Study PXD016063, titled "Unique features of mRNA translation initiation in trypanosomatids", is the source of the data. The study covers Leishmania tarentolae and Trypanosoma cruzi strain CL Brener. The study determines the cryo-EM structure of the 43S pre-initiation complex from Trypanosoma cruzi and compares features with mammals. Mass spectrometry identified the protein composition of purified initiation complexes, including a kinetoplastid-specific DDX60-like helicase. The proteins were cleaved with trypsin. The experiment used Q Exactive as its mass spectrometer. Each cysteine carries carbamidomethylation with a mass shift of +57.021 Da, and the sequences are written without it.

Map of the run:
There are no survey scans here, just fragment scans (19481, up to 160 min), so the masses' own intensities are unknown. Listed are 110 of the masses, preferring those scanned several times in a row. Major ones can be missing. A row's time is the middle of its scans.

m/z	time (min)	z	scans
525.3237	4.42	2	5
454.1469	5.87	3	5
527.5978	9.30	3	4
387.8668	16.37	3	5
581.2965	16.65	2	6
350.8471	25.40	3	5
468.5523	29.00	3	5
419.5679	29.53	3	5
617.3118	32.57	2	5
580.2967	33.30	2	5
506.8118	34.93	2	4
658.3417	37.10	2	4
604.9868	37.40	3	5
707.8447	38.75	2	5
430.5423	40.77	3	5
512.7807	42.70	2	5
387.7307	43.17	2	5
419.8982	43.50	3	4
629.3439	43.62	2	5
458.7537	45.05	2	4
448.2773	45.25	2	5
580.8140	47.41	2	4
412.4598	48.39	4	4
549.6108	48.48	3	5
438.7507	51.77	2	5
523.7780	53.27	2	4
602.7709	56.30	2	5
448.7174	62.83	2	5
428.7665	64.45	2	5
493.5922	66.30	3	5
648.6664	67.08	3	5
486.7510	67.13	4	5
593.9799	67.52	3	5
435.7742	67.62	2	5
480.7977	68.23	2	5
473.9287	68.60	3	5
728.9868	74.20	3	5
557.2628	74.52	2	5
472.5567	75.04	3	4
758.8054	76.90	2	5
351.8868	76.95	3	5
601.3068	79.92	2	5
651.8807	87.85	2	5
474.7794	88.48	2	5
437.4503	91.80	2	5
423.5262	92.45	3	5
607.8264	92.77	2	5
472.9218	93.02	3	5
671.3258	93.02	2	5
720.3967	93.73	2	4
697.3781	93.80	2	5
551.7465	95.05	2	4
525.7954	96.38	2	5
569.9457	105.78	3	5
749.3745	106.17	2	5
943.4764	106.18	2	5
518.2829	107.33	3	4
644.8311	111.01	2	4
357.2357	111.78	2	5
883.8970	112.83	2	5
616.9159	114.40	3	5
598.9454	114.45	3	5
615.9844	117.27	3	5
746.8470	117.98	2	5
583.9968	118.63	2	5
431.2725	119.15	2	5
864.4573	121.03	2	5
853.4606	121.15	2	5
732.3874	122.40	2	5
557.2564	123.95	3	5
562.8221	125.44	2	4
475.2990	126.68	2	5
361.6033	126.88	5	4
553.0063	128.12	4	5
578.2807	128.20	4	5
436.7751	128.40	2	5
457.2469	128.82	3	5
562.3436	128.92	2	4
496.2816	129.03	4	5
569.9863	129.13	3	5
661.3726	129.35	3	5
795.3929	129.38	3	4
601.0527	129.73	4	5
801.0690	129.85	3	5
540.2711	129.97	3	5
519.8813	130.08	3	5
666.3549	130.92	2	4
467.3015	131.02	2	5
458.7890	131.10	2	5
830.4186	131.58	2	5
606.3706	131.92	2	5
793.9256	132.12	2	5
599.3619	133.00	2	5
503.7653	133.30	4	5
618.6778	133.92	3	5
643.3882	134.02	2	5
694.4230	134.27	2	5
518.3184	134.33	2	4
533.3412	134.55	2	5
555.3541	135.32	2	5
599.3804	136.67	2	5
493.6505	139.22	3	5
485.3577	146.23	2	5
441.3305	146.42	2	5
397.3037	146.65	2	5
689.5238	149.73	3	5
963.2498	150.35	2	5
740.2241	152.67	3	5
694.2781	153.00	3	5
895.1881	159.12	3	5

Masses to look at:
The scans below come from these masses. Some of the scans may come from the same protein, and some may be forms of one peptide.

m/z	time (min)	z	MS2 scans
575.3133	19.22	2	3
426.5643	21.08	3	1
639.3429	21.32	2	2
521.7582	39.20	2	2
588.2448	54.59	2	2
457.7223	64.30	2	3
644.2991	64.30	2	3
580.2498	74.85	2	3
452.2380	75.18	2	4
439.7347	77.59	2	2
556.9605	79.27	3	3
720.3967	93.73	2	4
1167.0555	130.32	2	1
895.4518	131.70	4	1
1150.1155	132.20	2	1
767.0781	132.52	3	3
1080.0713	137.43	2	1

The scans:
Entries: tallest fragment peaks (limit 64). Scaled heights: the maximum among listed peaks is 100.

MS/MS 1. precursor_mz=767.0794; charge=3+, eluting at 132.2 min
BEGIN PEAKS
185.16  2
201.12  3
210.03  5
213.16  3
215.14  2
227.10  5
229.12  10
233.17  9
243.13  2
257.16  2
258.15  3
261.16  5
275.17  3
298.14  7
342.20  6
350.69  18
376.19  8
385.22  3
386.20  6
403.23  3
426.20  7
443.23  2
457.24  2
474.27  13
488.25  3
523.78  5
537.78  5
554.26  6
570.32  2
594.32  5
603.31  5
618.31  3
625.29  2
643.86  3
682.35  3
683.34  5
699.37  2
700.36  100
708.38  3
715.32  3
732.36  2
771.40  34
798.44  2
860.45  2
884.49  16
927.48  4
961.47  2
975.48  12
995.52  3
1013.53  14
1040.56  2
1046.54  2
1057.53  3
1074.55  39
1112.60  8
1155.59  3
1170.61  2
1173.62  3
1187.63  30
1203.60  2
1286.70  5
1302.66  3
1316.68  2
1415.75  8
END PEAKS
Annotated peaks:
mz,ion
275.17,y(2) +QK
403.23,y(3) +Q
474.27,y(4) +A
603.31,y(5) +E
700.36,y(6) +P
350.69,y(6)(2+)
771.40,y(7) +A
386.20,y(7)(2+)
884.49,y(8) +L
1013.53,y(9) +E
1112.60,y(10) +V
261.16,b(2) +IF
376.19,b(3) +D
618.31,b(5) +LE
732.36,b(6) +N
860.45,b(7) +K
975.48,b(8) +D
488.25,b(8)(2+)
1074.55,b(9) +V
537.78,b(9)(2+)
1187.63,b(10) +I
594.32,b(10)(2+)
1286.70,b(11) +V
643.86,b(11)(2+)
1415.75,b(12) +E
708.38,b(12)(2+)
257.16,y(2)-H2O
258.15,y(2)-NH3
385.22,y(3)-H2O
457.24,y(4)-NH3
682.35,y(6)-H2O
683.34,y(6)-NH3
995.52,y(9)-H2O
715.32,b(6)-NH3
1057.53,b(9)-NH3
1170.61,b(10)-NH3
699.37,b(12)-H2O(2+)
233.17,a(2)
185.16,int(VI-CO)
201.12,int(DL-CO)
213.16,int(VI)
215.14,int(LE-CO)
227.10,int(PE)
229.12,int(DL)
243.13,int(LE)
298.14,int(APE)
342.20,int(IVE)
426.20,int(PEAQ)
554.26,int(PEAQQ)
Top hit: IFDLENKDVIVELAPEAQQK
Confidence: confident
Source protein: Activated protein kinase C receptor homolog (C3747_10g6, A0A2V2XEA6, Trypanosoma cruzi)

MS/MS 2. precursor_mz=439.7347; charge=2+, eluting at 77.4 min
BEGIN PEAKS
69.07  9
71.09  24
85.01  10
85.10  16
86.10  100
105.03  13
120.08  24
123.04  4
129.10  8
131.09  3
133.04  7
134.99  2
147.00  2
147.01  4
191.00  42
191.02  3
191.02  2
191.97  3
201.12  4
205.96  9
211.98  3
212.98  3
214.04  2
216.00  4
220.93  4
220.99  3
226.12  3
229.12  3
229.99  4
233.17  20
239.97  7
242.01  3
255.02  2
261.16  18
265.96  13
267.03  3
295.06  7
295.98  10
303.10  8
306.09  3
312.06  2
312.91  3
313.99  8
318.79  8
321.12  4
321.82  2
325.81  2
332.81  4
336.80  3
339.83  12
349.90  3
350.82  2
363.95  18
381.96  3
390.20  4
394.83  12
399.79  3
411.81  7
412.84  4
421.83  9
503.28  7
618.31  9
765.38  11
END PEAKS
Annotated peaks:
mz,ion
390.20,y(3) +ENK
503.28,y(4) +L
765.38,y(6) +FD
261.16,b(2) +IF
618.31,b(5) +DLE
129.10,y(1)-H2O
233.17,a(2)
86.10,immonium L/I
120.08,immonium F
Top hit: IFDLENK
Confidence: confident
Source protein: Activated protein kinase C receptor homolog (C3747_10g6, A0A2V2XEA6, Trypanosoma cruzi)

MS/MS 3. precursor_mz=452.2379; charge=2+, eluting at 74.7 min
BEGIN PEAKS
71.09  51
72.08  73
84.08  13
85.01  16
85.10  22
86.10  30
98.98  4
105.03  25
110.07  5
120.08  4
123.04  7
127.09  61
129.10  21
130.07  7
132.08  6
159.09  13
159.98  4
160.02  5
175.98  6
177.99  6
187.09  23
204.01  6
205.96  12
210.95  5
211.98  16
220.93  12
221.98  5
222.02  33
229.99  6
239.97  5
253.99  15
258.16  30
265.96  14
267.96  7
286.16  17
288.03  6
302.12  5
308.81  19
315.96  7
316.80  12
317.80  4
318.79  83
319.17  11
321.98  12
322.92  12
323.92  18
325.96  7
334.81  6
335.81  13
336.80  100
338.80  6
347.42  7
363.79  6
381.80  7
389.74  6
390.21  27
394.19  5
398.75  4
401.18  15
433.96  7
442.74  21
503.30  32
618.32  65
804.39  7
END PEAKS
Annotated peaks:
mz,ion
319.17,y(3) +SGR
390.21,y(4) +A
503.30,y(5) +I
618.32,y(6) +D
286.16,b(2) +VW
401.18,b(3) +D
394.19,y(7)-NH3(2+)
258.16,a(2)
72.08,immonium V
86.10,immonium L/I
159.09,immonium W
Top hit: VWDIASGR
Confidence: confident
Source protein: Activated protein kinase C receptor homolog (C3747_10g6, A0A2V2XEA6, Trypanosoma cruzi)

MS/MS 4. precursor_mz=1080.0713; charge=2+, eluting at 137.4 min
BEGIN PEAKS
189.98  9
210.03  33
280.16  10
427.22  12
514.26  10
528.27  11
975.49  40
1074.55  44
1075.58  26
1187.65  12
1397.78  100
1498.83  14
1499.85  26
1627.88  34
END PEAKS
Annotated peaks:
mz,ion
975.49,y(9)
1074.55,y(10) +V
1187.65,y(11) +I
1397.78,y(13) +PL
1498.83,y(14) +T
1627.88,y(15) +E
514.26,b(5)-H2O
427.22,int(PSLE)
528.27,int(PSLET)
Top hit: FSPSLETPLIVSGGWDNLVK
Confidence: fairly confident
Source protein: Activated protein kinase C receptor homolog (C3747_10g6, A0A2V2XEA6, Trypanosoma cruzi)

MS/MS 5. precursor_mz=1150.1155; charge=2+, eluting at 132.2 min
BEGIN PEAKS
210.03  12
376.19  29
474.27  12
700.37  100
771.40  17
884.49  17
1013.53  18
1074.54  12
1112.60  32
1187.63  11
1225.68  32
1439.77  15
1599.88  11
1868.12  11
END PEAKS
The same neutral mass as scan 1, at another charge and at about the same time. The peaks in common include that scan's b(9), b(10), y(4), y(6), y(7), y(8), y(9) and y(10).
Annotated peaks:
mz,ion
474.27,y(4)
700.37,y(6) +PE
771.40,y(7) +A
884.49,y(8) +L
1013.53,y(9) +E
1112.60,y(10) +V
1225.68,y(11) +I
1439.77,y(13) +DV
376.19,b(3) +IFD
1074.54,b(9)
1187.63,b(10) +I
1599.88,b(14)
Top hit: IFDLENKDVIVELAPEAQQK
Confidence: fairly confident
Source protein: Activated protein kinase C receptor homolog (C3747_10g6, A0A2V2XEA6, Trypanosoma cruzi)

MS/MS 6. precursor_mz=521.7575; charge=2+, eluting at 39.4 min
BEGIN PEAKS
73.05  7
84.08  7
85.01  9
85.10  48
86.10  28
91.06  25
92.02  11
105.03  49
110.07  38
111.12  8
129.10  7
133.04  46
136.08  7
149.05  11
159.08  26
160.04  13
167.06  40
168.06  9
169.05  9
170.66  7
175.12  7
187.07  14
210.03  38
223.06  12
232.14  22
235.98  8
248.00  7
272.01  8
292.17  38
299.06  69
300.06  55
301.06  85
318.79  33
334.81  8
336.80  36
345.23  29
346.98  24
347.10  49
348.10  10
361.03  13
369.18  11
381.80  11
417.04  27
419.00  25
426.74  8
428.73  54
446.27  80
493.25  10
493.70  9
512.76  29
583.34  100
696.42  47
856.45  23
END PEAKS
Annotated peaks:
mz,ion
175.12,y(1) +R
232.14,y(2) +G
345.23,y(3) +L
446.27,y(4) +T
583.34,y(5) +H
292.17,y(5)(2+)
696.42,y(6) +L
856.45,y(7) +C
428.73,y(7)(2+)
493.25,y(8)(2+) +E
187.07,b(2) +GE
347.10,b(3) +C
159.08,a(2)
512.76,parent-H2O(2+)
86.10,immonium L/I
110.07,immonium H
133.04,immonium C(cam)
Top hit: GECLHTLGR
Confidence: confident
Source protein: Activated protein kinase C receptor homolog (C3747_10g6, A0A2V2XEA6, Trypanosoma cruzi)

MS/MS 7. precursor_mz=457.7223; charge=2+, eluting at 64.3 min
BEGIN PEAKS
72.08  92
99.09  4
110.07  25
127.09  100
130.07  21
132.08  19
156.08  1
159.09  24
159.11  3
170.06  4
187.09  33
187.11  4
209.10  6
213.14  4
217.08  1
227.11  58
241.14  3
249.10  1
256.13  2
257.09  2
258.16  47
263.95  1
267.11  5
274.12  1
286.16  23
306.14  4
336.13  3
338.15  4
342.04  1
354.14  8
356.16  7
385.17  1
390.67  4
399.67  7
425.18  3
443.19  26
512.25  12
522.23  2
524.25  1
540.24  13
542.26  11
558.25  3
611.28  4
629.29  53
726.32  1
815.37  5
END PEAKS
Annotated peaks:
mz,ion
227.11,y(2) +HA
356.16,y(3) +E
443.19,y(4) +S
542.26,y(5) +V
629.29,y(6) +S
815.37,y(7) +W
286.16,b(2) +VW
209.10,y(2)-H2O
338.15,y(3)-H2O
425.18,y(4)-H2O
524.25,y(5)-H2O
611.28,y(6)-H2O
306.14,y(6)-H2O(2+)
258.16,a(2)
159.11,int(SV-CO)
187.11,int(SV)
217.08,int(SE)
249.10,int(EH-H2O)
267.11,int(EH)
274.12,int(WS)
336.13,int(SEH-H2O)
354.14,int(SEH)
72.08,immonium V
110.07,immonium H
159.09,immonium W
Top hit: VWSVSEHA
Confidence: confident
Source protein: Activated protein kinase C receptor homolog (C3747_10g6, A0A2V2XEA6, Trypanosoma cruzi)

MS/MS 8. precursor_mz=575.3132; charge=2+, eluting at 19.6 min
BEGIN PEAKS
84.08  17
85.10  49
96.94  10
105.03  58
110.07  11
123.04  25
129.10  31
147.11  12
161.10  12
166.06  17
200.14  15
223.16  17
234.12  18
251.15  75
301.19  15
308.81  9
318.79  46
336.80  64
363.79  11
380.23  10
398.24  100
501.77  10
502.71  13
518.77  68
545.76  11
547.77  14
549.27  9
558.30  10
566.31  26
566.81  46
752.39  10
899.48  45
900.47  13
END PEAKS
Annotated peaks:
mz,ion
147.11,y(1) +K
301.19,y(3) +PG
398.24,y(4) +P
899.48,y(8)
518.77,y(9)(2+) +H
251.15,b(2) +LH
752.39,b(6)
129.10,y(1)-H2O
380.23,y(4)-H2O
223.16,a(2)
566.31,parent-H2O(2+)
566.81,parent-NH3(2+)
84.08,immonium K-NH3
110.07,immonium H
Top hit: LHMNKQPPGK
Confidence: confident
Source protein: 40S ribosomal protein S30 (Tc00.1047053507019.83, Q4DA48, Trypanosoma cruzi)

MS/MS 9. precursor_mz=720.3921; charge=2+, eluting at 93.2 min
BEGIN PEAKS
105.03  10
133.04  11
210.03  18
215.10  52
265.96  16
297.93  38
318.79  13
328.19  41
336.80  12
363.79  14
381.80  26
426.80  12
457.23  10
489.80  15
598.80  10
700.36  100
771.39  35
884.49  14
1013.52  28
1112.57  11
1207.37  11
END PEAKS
Against scan 1, the neutral mass is about 859.45 Da lighter. The peaks in common include that scan's y(6), y(7), y(8) and y(9). Moved by the same mass: that scan's b(9) to 215.10 (b(2) here), b(10) to 328.19 (b(3) here).
Annotated peaks:
mz,ion
700.36,y(6)
771.39,y(7) +A
884.49,y(8) +L
1013.52,y(9) +E
215.10,b(2) +DV
328.19,b(3) +I
457.23,y(4)-NH3
Top hit: DVIVELAPEAQQK
Confidence: confident
Source protein: Activated protein kinase C receptor homolog (C3747_10g6, A0A2V2XEA6, Trypanosoma cruzi)

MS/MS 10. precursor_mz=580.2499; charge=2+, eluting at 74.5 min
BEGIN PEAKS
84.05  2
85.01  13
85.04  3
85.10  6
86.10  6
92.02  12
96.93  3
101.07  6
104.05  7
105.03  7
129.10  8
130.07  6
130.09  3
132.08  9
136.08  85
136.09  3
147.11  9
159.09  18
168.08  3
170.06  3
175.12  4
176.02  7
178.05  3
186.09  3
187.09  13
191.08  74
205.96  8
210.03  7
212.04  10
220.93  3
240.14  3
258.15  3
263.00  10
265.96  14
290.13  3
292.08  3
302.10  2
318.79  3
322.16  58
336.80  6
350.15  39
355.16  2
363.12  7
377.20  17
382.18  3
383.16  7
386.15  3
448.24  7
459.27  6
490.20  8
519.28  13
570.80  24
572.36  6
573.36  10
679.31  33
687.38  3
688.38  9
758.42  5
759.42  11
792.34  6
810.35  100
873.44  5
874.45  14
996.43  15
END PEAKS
Annotated peaks:
mz,ion
147.11,y(1) +K
377.20,y(3) +TE
448.24,y(4) +A
519.28,y(5) +A
679.31,y(6) +C
810.35,y(7) +M
996.43,y(8) +W
350.15,b(2) +YW
129.10,y(1)-H2O
130.09,y(1)-NH3
258.15,y(2)-H2O
792.34,y(7)-H2O
490.20,y(8)-NH3(2+)
322.16,a(2)
292.08,int(MC)
363.12,int(MCA)
84.05,immonium E-H2O
104.05,immonium M
136.08,immonium Y
159.09,immonium W
Top hit: YWMCAATEK
Confidence: confident
Source protein: Activated protein kinase C receptor homolog (C3747_10g6, A0A2V2XEA6, Trypanosoma cruzi)
Probably mixed in: QGVDADINGLR [z=2] - y(1) 175.12, b(2) 186.09, y(4) 459.27, y(5) 572.36, y(6) 687.38, y(7) 758.42, y(8) 873.44

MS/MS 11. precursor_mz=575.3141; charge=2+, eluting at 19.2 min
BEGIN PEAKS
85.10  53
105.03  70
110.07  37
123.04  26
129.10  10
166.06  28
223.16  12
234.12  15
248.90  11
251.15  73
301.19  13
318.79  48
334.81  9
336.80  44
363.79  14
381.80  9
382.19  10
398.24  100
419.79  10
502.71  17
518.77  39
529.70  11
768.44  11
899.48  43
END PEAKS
The same precursor as scan 8 and at about the same time. The peaks in common include scan 8's b(2), y(3), y(4), y(8) and y(9)(2+).
Annotated peaks:
mz,ion
301.19,y(3) +PGK
398.24,y(4) +P
768.44,y(7) +NKQ
899.48,y(8) +M
518.77,y(9)(2+) +H
251.15,b(2) +LH
382.19,b(3) +M
129.10,y(1)-H2O
223.16,a(2)
110.07,immonium H
Top hit: LHMNKQPPGK
Confidence: confident
Source protein: 40S ribosomal protein S30 (Tc00.1047053507019.83, Q4DA48, Trypanosoma cruzi)

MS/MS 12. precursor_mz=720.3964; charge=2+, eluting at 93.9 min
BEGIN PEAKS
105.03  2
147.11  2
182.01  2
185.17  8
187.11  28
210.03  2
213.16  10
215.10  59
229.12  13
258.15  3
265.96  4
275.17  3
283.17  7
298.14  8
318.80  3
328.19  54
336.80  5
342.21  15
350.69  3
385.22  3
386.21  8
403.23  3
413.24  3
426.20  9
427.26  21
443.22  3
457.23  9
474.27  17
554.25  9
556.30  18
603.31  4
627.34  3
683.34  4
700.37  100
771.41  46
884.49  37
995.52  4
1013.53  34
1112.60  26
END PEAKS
Same precursor as scan 9. Recurring here: that scan's b(2), b(3), y(6), y(7), y(8) and y(9).
Annotated peaks:
mz,ion
147.11,y(1) +K
275.17,y(2) +Q
403.23,y(3) +Q
474.27,y(4) +A
603.31,y(5) +E
700.37,y(6) +P
350.69,y(6)(2+)
771.41,y(7) +A
386.21,y(7)(2+)
884.49,y(8) +L
1013.53,y(9) +E
1112.60,y(10) +V
215.10,b(2) +DV
328.19,b(3) +I
427.26,b(4) +V
556.30,b(5) +E
258.15,y(2)-NH3
385.22,y(3)-H2O
683.34,y(6)-NH3
995.52,y(9)-H2O
187.11,a(2)
185.17,int(VI-CO)
213.16,int(VI)
229.12,int(VE)
298.14,int(APE)
342.21,int(IVE)
413.24,int(VELA)
426.20,int(PEAQ)
Top hit: DVIVELAPEAQQK
Confidence: confident
Source protein: Activated protein kinase C receptor homolog (C3747_10g6, A0A2V2XEA6, Trypanosoma cruzi)

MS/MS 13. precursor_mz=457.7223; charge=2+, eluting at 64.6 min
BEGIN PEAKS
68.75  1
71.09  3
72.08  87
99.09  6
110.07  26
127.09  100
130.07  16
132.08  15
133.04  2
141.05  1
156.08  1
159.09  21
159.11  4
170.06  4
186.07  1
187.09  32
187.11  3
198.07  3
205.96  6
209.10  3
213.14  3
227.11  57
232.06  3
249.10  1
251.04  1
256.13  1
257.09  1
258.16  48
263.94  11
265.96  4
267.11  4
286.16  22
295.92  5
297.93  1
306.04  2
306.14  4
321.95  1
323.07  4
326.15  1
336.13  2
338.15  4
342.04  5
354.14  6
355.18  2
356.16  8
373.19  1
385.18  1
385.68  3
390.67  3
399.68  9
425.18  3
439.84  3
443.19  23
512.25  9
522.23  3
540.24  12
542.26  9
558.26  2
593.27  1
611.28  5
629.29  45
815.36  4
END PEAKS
Same precursor as scan 7 and at about the same time. Recurring here: that scan's b(2), y(2), y(3), y(4), y(5), y(6) and y(7).
Annotated peaks:
mz,ion
227.11,y(2) +HA
356.16,y(3) +E
443.19,y(4) +S
542.26,y(5) +V
629.29,y(6) +S
815.36,y(7) +W
286.16,b(2) +VW
373.19,b(3) +S
209.10,y(2)-H2O
338.15,y(3)-H2O
425.18,y(4)-H2O
611.28,y(6)-H2O
306.14,y(6)-H2O(2+)
258.16,a(2)
159.11,int(SV-CO)
187.11,int(SV)
249.10,int(EH-H2O)
267.11,int(EH)
336.13,int(SEH-H2O)
354.14,int(SEH)
72.08,immonium V
110.07,immonium H
159.09,immonium W
Top hit: VWSVSEHA
Confidence: confident
Source protein: Activated protein kinase C receptor homolog (C3747_10g6, A0A2V2XEA6, Trypanosoma cruzi)

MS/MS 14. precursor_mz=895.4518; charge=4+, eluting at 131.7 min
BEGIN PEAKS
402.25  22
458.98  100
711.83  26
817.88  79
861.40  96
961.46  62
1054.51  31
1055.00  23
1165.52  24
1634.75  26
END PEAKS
Annotated peaks:
mz,ion
402.25,y(4)
1165.52,y(11)
711.83,y(14)(2+) +GSL
1634.75,y(16) +PD
817.88,y(16)(2+)
861.40,y(17)(2+) +S
961.46,y(19)(2+) +TV
1054.51,y(21)(2+) +SV
Top hit: LLTDLKGHTNYITSVTVSPDGSLCASSDKDGVAR at M+1
Confidence: tentative
Source protein: Activated protein kinase C receptor homolog (C3747_10g6, A0A2V2XEA6, Trypanosoma cruzi), if the peptide is right

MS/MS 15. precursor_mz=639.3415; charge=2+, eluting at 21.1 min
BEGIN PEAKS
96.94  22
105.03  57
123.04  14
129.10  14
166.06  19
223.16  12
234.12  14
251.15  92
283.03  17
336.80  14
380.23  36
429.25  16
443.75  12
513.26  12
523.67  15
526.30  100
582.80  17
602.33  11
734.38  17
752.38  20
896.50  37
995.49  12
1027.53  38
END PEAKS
Relative to scan 11, this peptide measures about 128.05 Da heavier. The peaks in common include that scan's b(2). Shifted by that mass, divided by the ion's charge: scan 11's y(3) to 429.25 (y(5) here), y(4) to 526.30 (y(6) here), y(7) to 896.50 (y(9) here), y(8) to 1027.53 (y(10) here), y(9)(2+) to 582.80 (y(11)(2+) here).
Annotated peaks:
mz,ion
429.25,y(5)
526.30,y(6) +P
896.50,y(9) +NKQ
1027.53,y(10) +M
582.80,y(11)(2+) +H
251.15,b(2) +LH
752.38,b(6)
734.38,b(6)-H2O
223.16,a(2)
380.23,int(PPGK)
Top hit: LHMNKQPPGKAG
Confidence: fairly confident
Source protein: 40S ribosomal protein S30 (Tc00.1047053507019.83, Q4DA48, Trypanosoma cruzi)

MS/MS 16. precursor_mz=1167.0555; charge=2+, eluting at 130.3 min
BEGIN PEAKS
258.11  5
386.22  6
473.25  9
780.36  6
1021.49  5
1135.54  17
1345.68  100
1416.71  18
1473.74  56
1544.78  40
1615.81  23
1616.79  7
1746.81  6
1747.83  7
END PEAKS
Annotated peaks:
mz,ion
386.22,y(3) +PNR
473.25,y(4) +S
780.36,y(6) +CF
1021.49,y(8) +QI
1135.54,y(9) +N
1345.68,y(11) +PI
1416.71,y(12) +A
1473.74,y(13) +G
1544.78,y(14) +A
1615.81,y(15) +A
258.11,b(3) +GEA
Top hit: GEALSEMAAGAPINQICFSPNR
Confidence: confident
Source protein: Activated protein kinase C receptor homolog (C3747_10g6, A0A2V2XEA6, Trypanosoma cruzi)

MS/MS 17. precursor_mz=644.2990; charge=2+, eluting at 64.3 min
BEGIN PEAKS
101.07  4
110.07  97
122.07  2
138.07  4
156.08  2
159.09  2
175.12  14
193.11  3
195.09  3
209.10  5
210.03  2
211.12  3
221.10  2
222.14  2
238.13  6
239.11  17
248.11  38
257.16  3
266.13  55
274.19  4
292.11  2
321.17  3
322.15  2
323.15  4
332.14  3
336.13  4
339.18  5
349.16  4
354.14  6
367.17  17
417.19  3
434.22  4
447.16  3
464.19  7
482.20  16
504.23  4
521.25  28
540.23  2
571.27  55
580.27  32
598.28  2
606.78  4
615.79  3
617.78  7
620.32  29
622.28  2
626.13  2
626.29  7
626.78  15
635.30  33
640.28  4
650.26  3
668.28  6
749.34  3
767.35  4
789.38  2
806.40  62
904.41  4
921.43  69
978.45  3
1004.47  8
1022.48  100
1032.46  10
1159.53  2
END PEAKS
Annotated peaks:
mz,ion
175.12,y(1) +R
274.19,y(2) +V
434.22,y(3) +C
521.25,y(4) +S
620.32,y(5) +V
806.40,y(6) +W
921.43,y(7) +D
1022.48,y(8) +T
1159.53,y(9) +H
580.27,y(9)(2+)
615.79,y(10)(2+) +A
266.13,b(3) +GAH
367.17,b(4) +T
482.20,b(5) +D
668.28,b(6) +W
767.35,b(7) +V
257.16,y(2)-NH3
417.19,y(3)-NH3
504.23,y(4)-NH3
789.38,y(6)-NH3
1004.47,y(8)-H2O
571.27,y(9)-H2O(2+)
606.78,y(10)-H2O(2+)
248.11,b(3)-H2O
349.16,b(4)-H2O
464.19,b(5)-H2O
650.26,b(6)-H2O
749.34,b(7)-H2O
101.07,a(2)
238.13,a(3)
339.18,a(4)
640.28,a(6)
635.30,parent-H2O(2+)
209.10,int(AH)
211.12,int(HT-CO)
221.10,int(HT-H2O)
239.11,int(HT)
336.13,int(HTD-H2O)
354.14,int(HTD)
110.07,immonium H
159.09,immonium W
Top hit: GAHTDWVSCVR
Confidence: confident
Source protein: Activated protein kinase C receptor homolog (C3747_10g6, A0A2V2XEA6, Trypanosoma cruzi)

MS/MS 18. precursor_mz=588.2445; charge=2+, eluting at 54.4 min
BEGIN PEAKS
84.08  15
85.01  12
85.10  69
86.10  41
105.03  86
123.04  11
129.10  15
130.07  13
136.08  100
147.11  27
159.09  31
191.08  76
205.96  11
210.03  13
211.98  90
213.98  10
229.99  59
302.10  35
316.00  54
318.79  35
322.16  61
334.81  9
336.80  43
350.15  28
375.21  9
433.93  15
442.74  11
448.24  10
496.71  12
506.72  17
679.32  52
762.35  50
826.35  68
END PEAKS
Relative to scan 10, this peptide measures about 15.99 Da heavier. Recurring here: scan 10's b(2), y(1), y(4) and y(6). Shifted by that mass: that scan's y(7) to 826.35.
Annotated peaks:
mz,ion
147.11,y(1) +K
448.24,y(4) +ATE
679.32,y(6) +CA
826.35,y(7) +M[+15.9949]
506.72,y(8)(2+) +W
350.15,b(2) +YW
129.10,y(1)-H2O
762.35,y(7)-CH4SO
322.16,a(2)
84.08,immonium K-NH3
136.08,immonium Y
159.09,immonium W
Top hit: YWM[+15.9949]CAATEK
Confidence: confident
Source protein: Activated protein kinase C receptor homolog (C3747_10g6, A0A2V2XEA6, Trypanosoma cruzi)

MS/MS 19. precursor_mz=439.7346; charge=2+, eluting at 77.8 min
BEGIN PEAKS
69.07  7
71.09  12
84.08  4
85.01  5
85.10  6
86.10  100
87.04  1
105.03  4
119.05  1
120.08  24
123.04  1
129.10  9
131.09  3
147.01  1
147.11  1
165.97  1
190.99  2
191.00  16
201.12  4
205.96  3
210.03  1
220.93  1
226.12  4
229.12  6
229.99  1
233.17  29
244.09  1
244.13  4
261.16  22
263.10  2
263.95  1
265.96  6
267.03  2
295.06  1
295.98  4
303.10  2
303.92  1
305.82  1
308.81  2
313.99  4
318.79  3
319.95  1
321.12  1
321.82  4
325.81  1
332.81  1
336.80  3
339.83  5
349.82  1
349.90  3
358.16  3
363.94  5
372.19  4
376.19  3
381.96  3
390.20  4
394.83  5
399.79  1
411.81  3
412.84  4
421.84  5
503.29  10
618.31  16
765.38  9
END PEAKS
Same precursor as scan 2 and at about the same time. Shared peaks include that scan's b(2), b(5), y(3), y(4) and y(6).
Annotated peaks:
mz,ion
147.11,y(1) +K
390.20,y(3) +EN
503.29,y(4) +L
765.38,y(6) +FD
261.16,b(2) +IF
376.19,b(3) +D
618.31,b(5) +LE
129.10,y(1)-H2O
244.13,y(2)-NH3
372.19,y(3)-H2O
233.17,a(2)
201.12,int(DL-CO)
229.12,int(DL)
244.09,int(EN)
263.10,int(FD)
358.16,int(DLE)
84.08,immonium K-NH3
86.10,immonium L/I
120.08,immonium F
Top hit: IFDLENK
Confidence: confident
Source protein: Activated protein kinase C receptor homolog (C3747_10g6, A0A2V2XEA6, Trypanosoma cruzi)

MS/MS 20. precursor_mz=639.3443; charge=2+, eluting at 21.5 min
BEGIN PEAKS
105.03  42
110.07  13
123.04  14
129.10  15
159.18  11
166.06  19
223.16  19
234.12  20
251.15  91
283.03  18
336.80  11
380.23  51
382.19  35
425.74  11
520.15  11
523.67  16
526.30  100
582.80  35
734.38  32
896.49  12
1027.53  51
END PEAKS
The same precursor as scan 15 and at about the same time. Recurring here: scan 15's b(2), y(6), y(9), y(10) and y(11)(2+).
Annotated peaks:
mz,ion
526.30,y(6)
896.49,y(9) +NKQ
1027.53,y(10) +M
582.80,y(11)(2+) +H
251.15,b(2) +LH
382.19,b(3) +M
734.38,b(6)-H2O
223.16,a(2)
380.23,int(PPGK)
110.07,immonium H
Top hit: LHMNKQPPGKAG
Confidence: fairly confident
Source protein: 40S ribosomal protein S30 (Tc00.1047053507019.83, Q4DA48, Trypanosoma cruzi)

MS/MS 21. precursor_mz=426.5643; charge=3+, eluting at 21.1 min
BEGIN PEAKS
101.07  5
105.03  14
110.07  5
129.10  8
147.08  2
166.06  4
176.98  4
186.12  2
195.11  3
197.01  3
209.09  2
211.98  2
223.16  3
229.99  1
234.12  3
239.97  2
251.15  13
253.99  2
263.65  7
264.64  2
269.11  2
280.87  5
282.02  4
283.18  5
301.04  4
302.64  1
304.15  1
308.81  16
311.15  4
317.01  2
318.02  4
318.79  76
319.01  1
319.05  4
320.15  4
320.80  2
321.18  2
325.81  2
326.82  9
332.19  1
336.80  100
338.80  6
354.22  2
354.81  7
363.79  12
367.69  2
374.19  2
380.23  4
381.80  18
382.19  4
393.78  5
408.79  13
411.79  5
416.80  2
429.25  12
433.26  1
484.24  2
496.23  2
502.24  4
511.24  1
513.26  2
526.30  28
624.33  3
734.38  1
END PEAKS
Same neutral mass as scan 15, in a different charge state and at about the same time. Shared peaks include that scan's b(2), y(5) and y(6).
Annotated peaks:
mz,ion
147.08,y(2) +AG
332.19,y(4) +GK
429.25,y(5) +P
526.30,y(6) +P
263.65,y(6)(2+)
251.15,b(2) +LH
382.19,b(3) +M
496.23,b(4) +N
624.33,b(5) +K
304.15,b(5)-NH3(2+)
734.38,b(6)-H2O
367.69,b(6)-H2O(2+)
223.16,a(2)
101.07,immonium Q
110.07,immonium H
Top hit: LHMNKQPPGKAG
Confidence: confident
Source protein: 40S ribosomal protein S30 (Tc00.1047053507019.83, Q4DA48, Trypanosoma cruzi)

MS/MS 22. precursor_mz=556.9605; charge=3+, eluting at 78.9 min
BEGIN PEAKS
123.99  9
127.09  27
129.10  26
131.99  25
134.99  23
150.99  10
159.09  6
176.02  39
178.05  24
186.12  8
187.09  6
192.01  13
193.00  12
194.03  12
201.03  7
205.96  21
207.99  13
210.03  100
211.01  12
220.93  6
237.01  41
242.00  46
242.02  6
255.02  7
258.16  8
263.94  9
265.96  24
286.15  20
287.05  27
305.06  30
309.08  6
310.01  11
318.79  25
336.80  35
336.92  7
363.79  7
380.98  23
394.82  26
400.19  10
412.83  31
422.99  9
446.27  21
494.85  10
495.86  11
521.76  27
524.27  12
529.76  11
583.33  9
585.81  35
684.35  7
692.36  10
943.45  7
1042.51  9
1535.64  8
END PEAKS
Annotated peaks:
mz,ion
446.27,y(4)
583.33,y(5) +H
1042.51,y(9)
521.76,y(9)(2+)
585.81,y(10)(2+) +K
692.36,y(12)(2+) +NV
286.15,b(2) +VW
400.19,b(3) +N
258.16,a(2)
159.09,immonium W
Top hit: VWNVKGECLHTLGR
Confidence: fairly confident
Source protein: Activated protein kinase C receptor homolog (C3747_10g6, A0A2V2XEA6, Trypanosoma cruzi)

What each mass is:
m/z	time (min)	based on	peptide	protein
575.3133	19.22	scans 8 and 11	LHMNKQPPGK	40S ribosomal protein S30 (Q4DA48)
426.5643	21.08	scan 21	LHMNKQPPGKAG	40S ribosomal protein S30 (Q4DA48)
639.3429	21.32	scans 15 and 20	LHMNKQPPGKAG	40S ribosomal protein S30 (Q4DA48)
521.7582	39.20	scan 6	GECLHTLGR	Activated protein kinase C receptor homolog (A0A2V2XEA6)
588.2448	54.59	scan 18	YWM[+15.9949]CAATEK	Activated protein kinase C receptor homolog (A0A2V2XEA6)
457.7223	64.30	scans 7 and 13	VWSVSEHA	Activated protein kinase C receptor homolog (A0A2V2XEA6)
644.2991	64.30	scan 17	GAHTDWVSCVR	Activated protein kinase C receptor homolog (A0A2V2XEA6)
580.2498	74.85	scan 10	YWMCAATEK	Activated protein kinase C receptor homolog (A0A2V2XEA6)
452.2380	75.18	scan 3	VWDIASGR	Activated protein kinase C receptor homolog (A0A2V2XEA6)
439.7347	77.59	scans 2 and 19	IFDLENK	Activated protein kinase C receptor homolog (A0A2V2XEA6)
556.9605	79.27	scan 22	VWNVKGECLHTLGR	Activated protein kinase C receptor homolog (A0A2V2XEA6)
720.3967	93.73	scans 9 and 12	DVIVELAPEAQQK	Activated protein kinase C receptor homolog (A0A2V2XEA6)
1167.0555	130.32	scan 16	GEALSEMAAGAPINQICFSPNR	Activated protein kinase C receptor homolog (A0A2V2XEA6)
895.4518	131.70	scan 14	LLTDLKGHTNYITSVTVSPDGSLCASSDKDGVAR at M+1 (uncertain)	Activated protein kinase C receptor homolog (A0A2V2XEA6), if the peptide is right
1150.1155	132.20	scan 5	IFDLENKDVIVELAPEAQQK	Activated protein kinase C receptor homolog (A0A2V2XEA6)
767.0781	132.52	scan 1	IFDLENKDVIVELAPEAQQK	Activated protein kinase C receptor homolog (A0A2V2XEA6)
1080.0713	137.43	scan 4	FSPSLETPLIVSGGWDNLVK	Activated protein kinase C receptor homolog (A0A2V2XEA6)

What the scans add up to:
- Scans 1, 2, 3, 4, 5, 6, 7, 9, 10, 12, 13, 16, 17, 18, 19 and 22: 11 peptides of Activated protein kinase C receptor homolog (C3747_10g6, A0A2V2XEA6, Trypanosoma cruzi). These scans cover residues 135-187, 228-258, 262-281 and 311-318 of its 318 residues. Scan 14 may belong here too.
- Scans 8, 11, 15, 20 and 21: 2 peptides of 40S ribosomal protein S30 (Tc00.1047053507019.83, Q4DA48, Trypanosoma cruzi). These scans cover residues 55-66 of its 66 residues.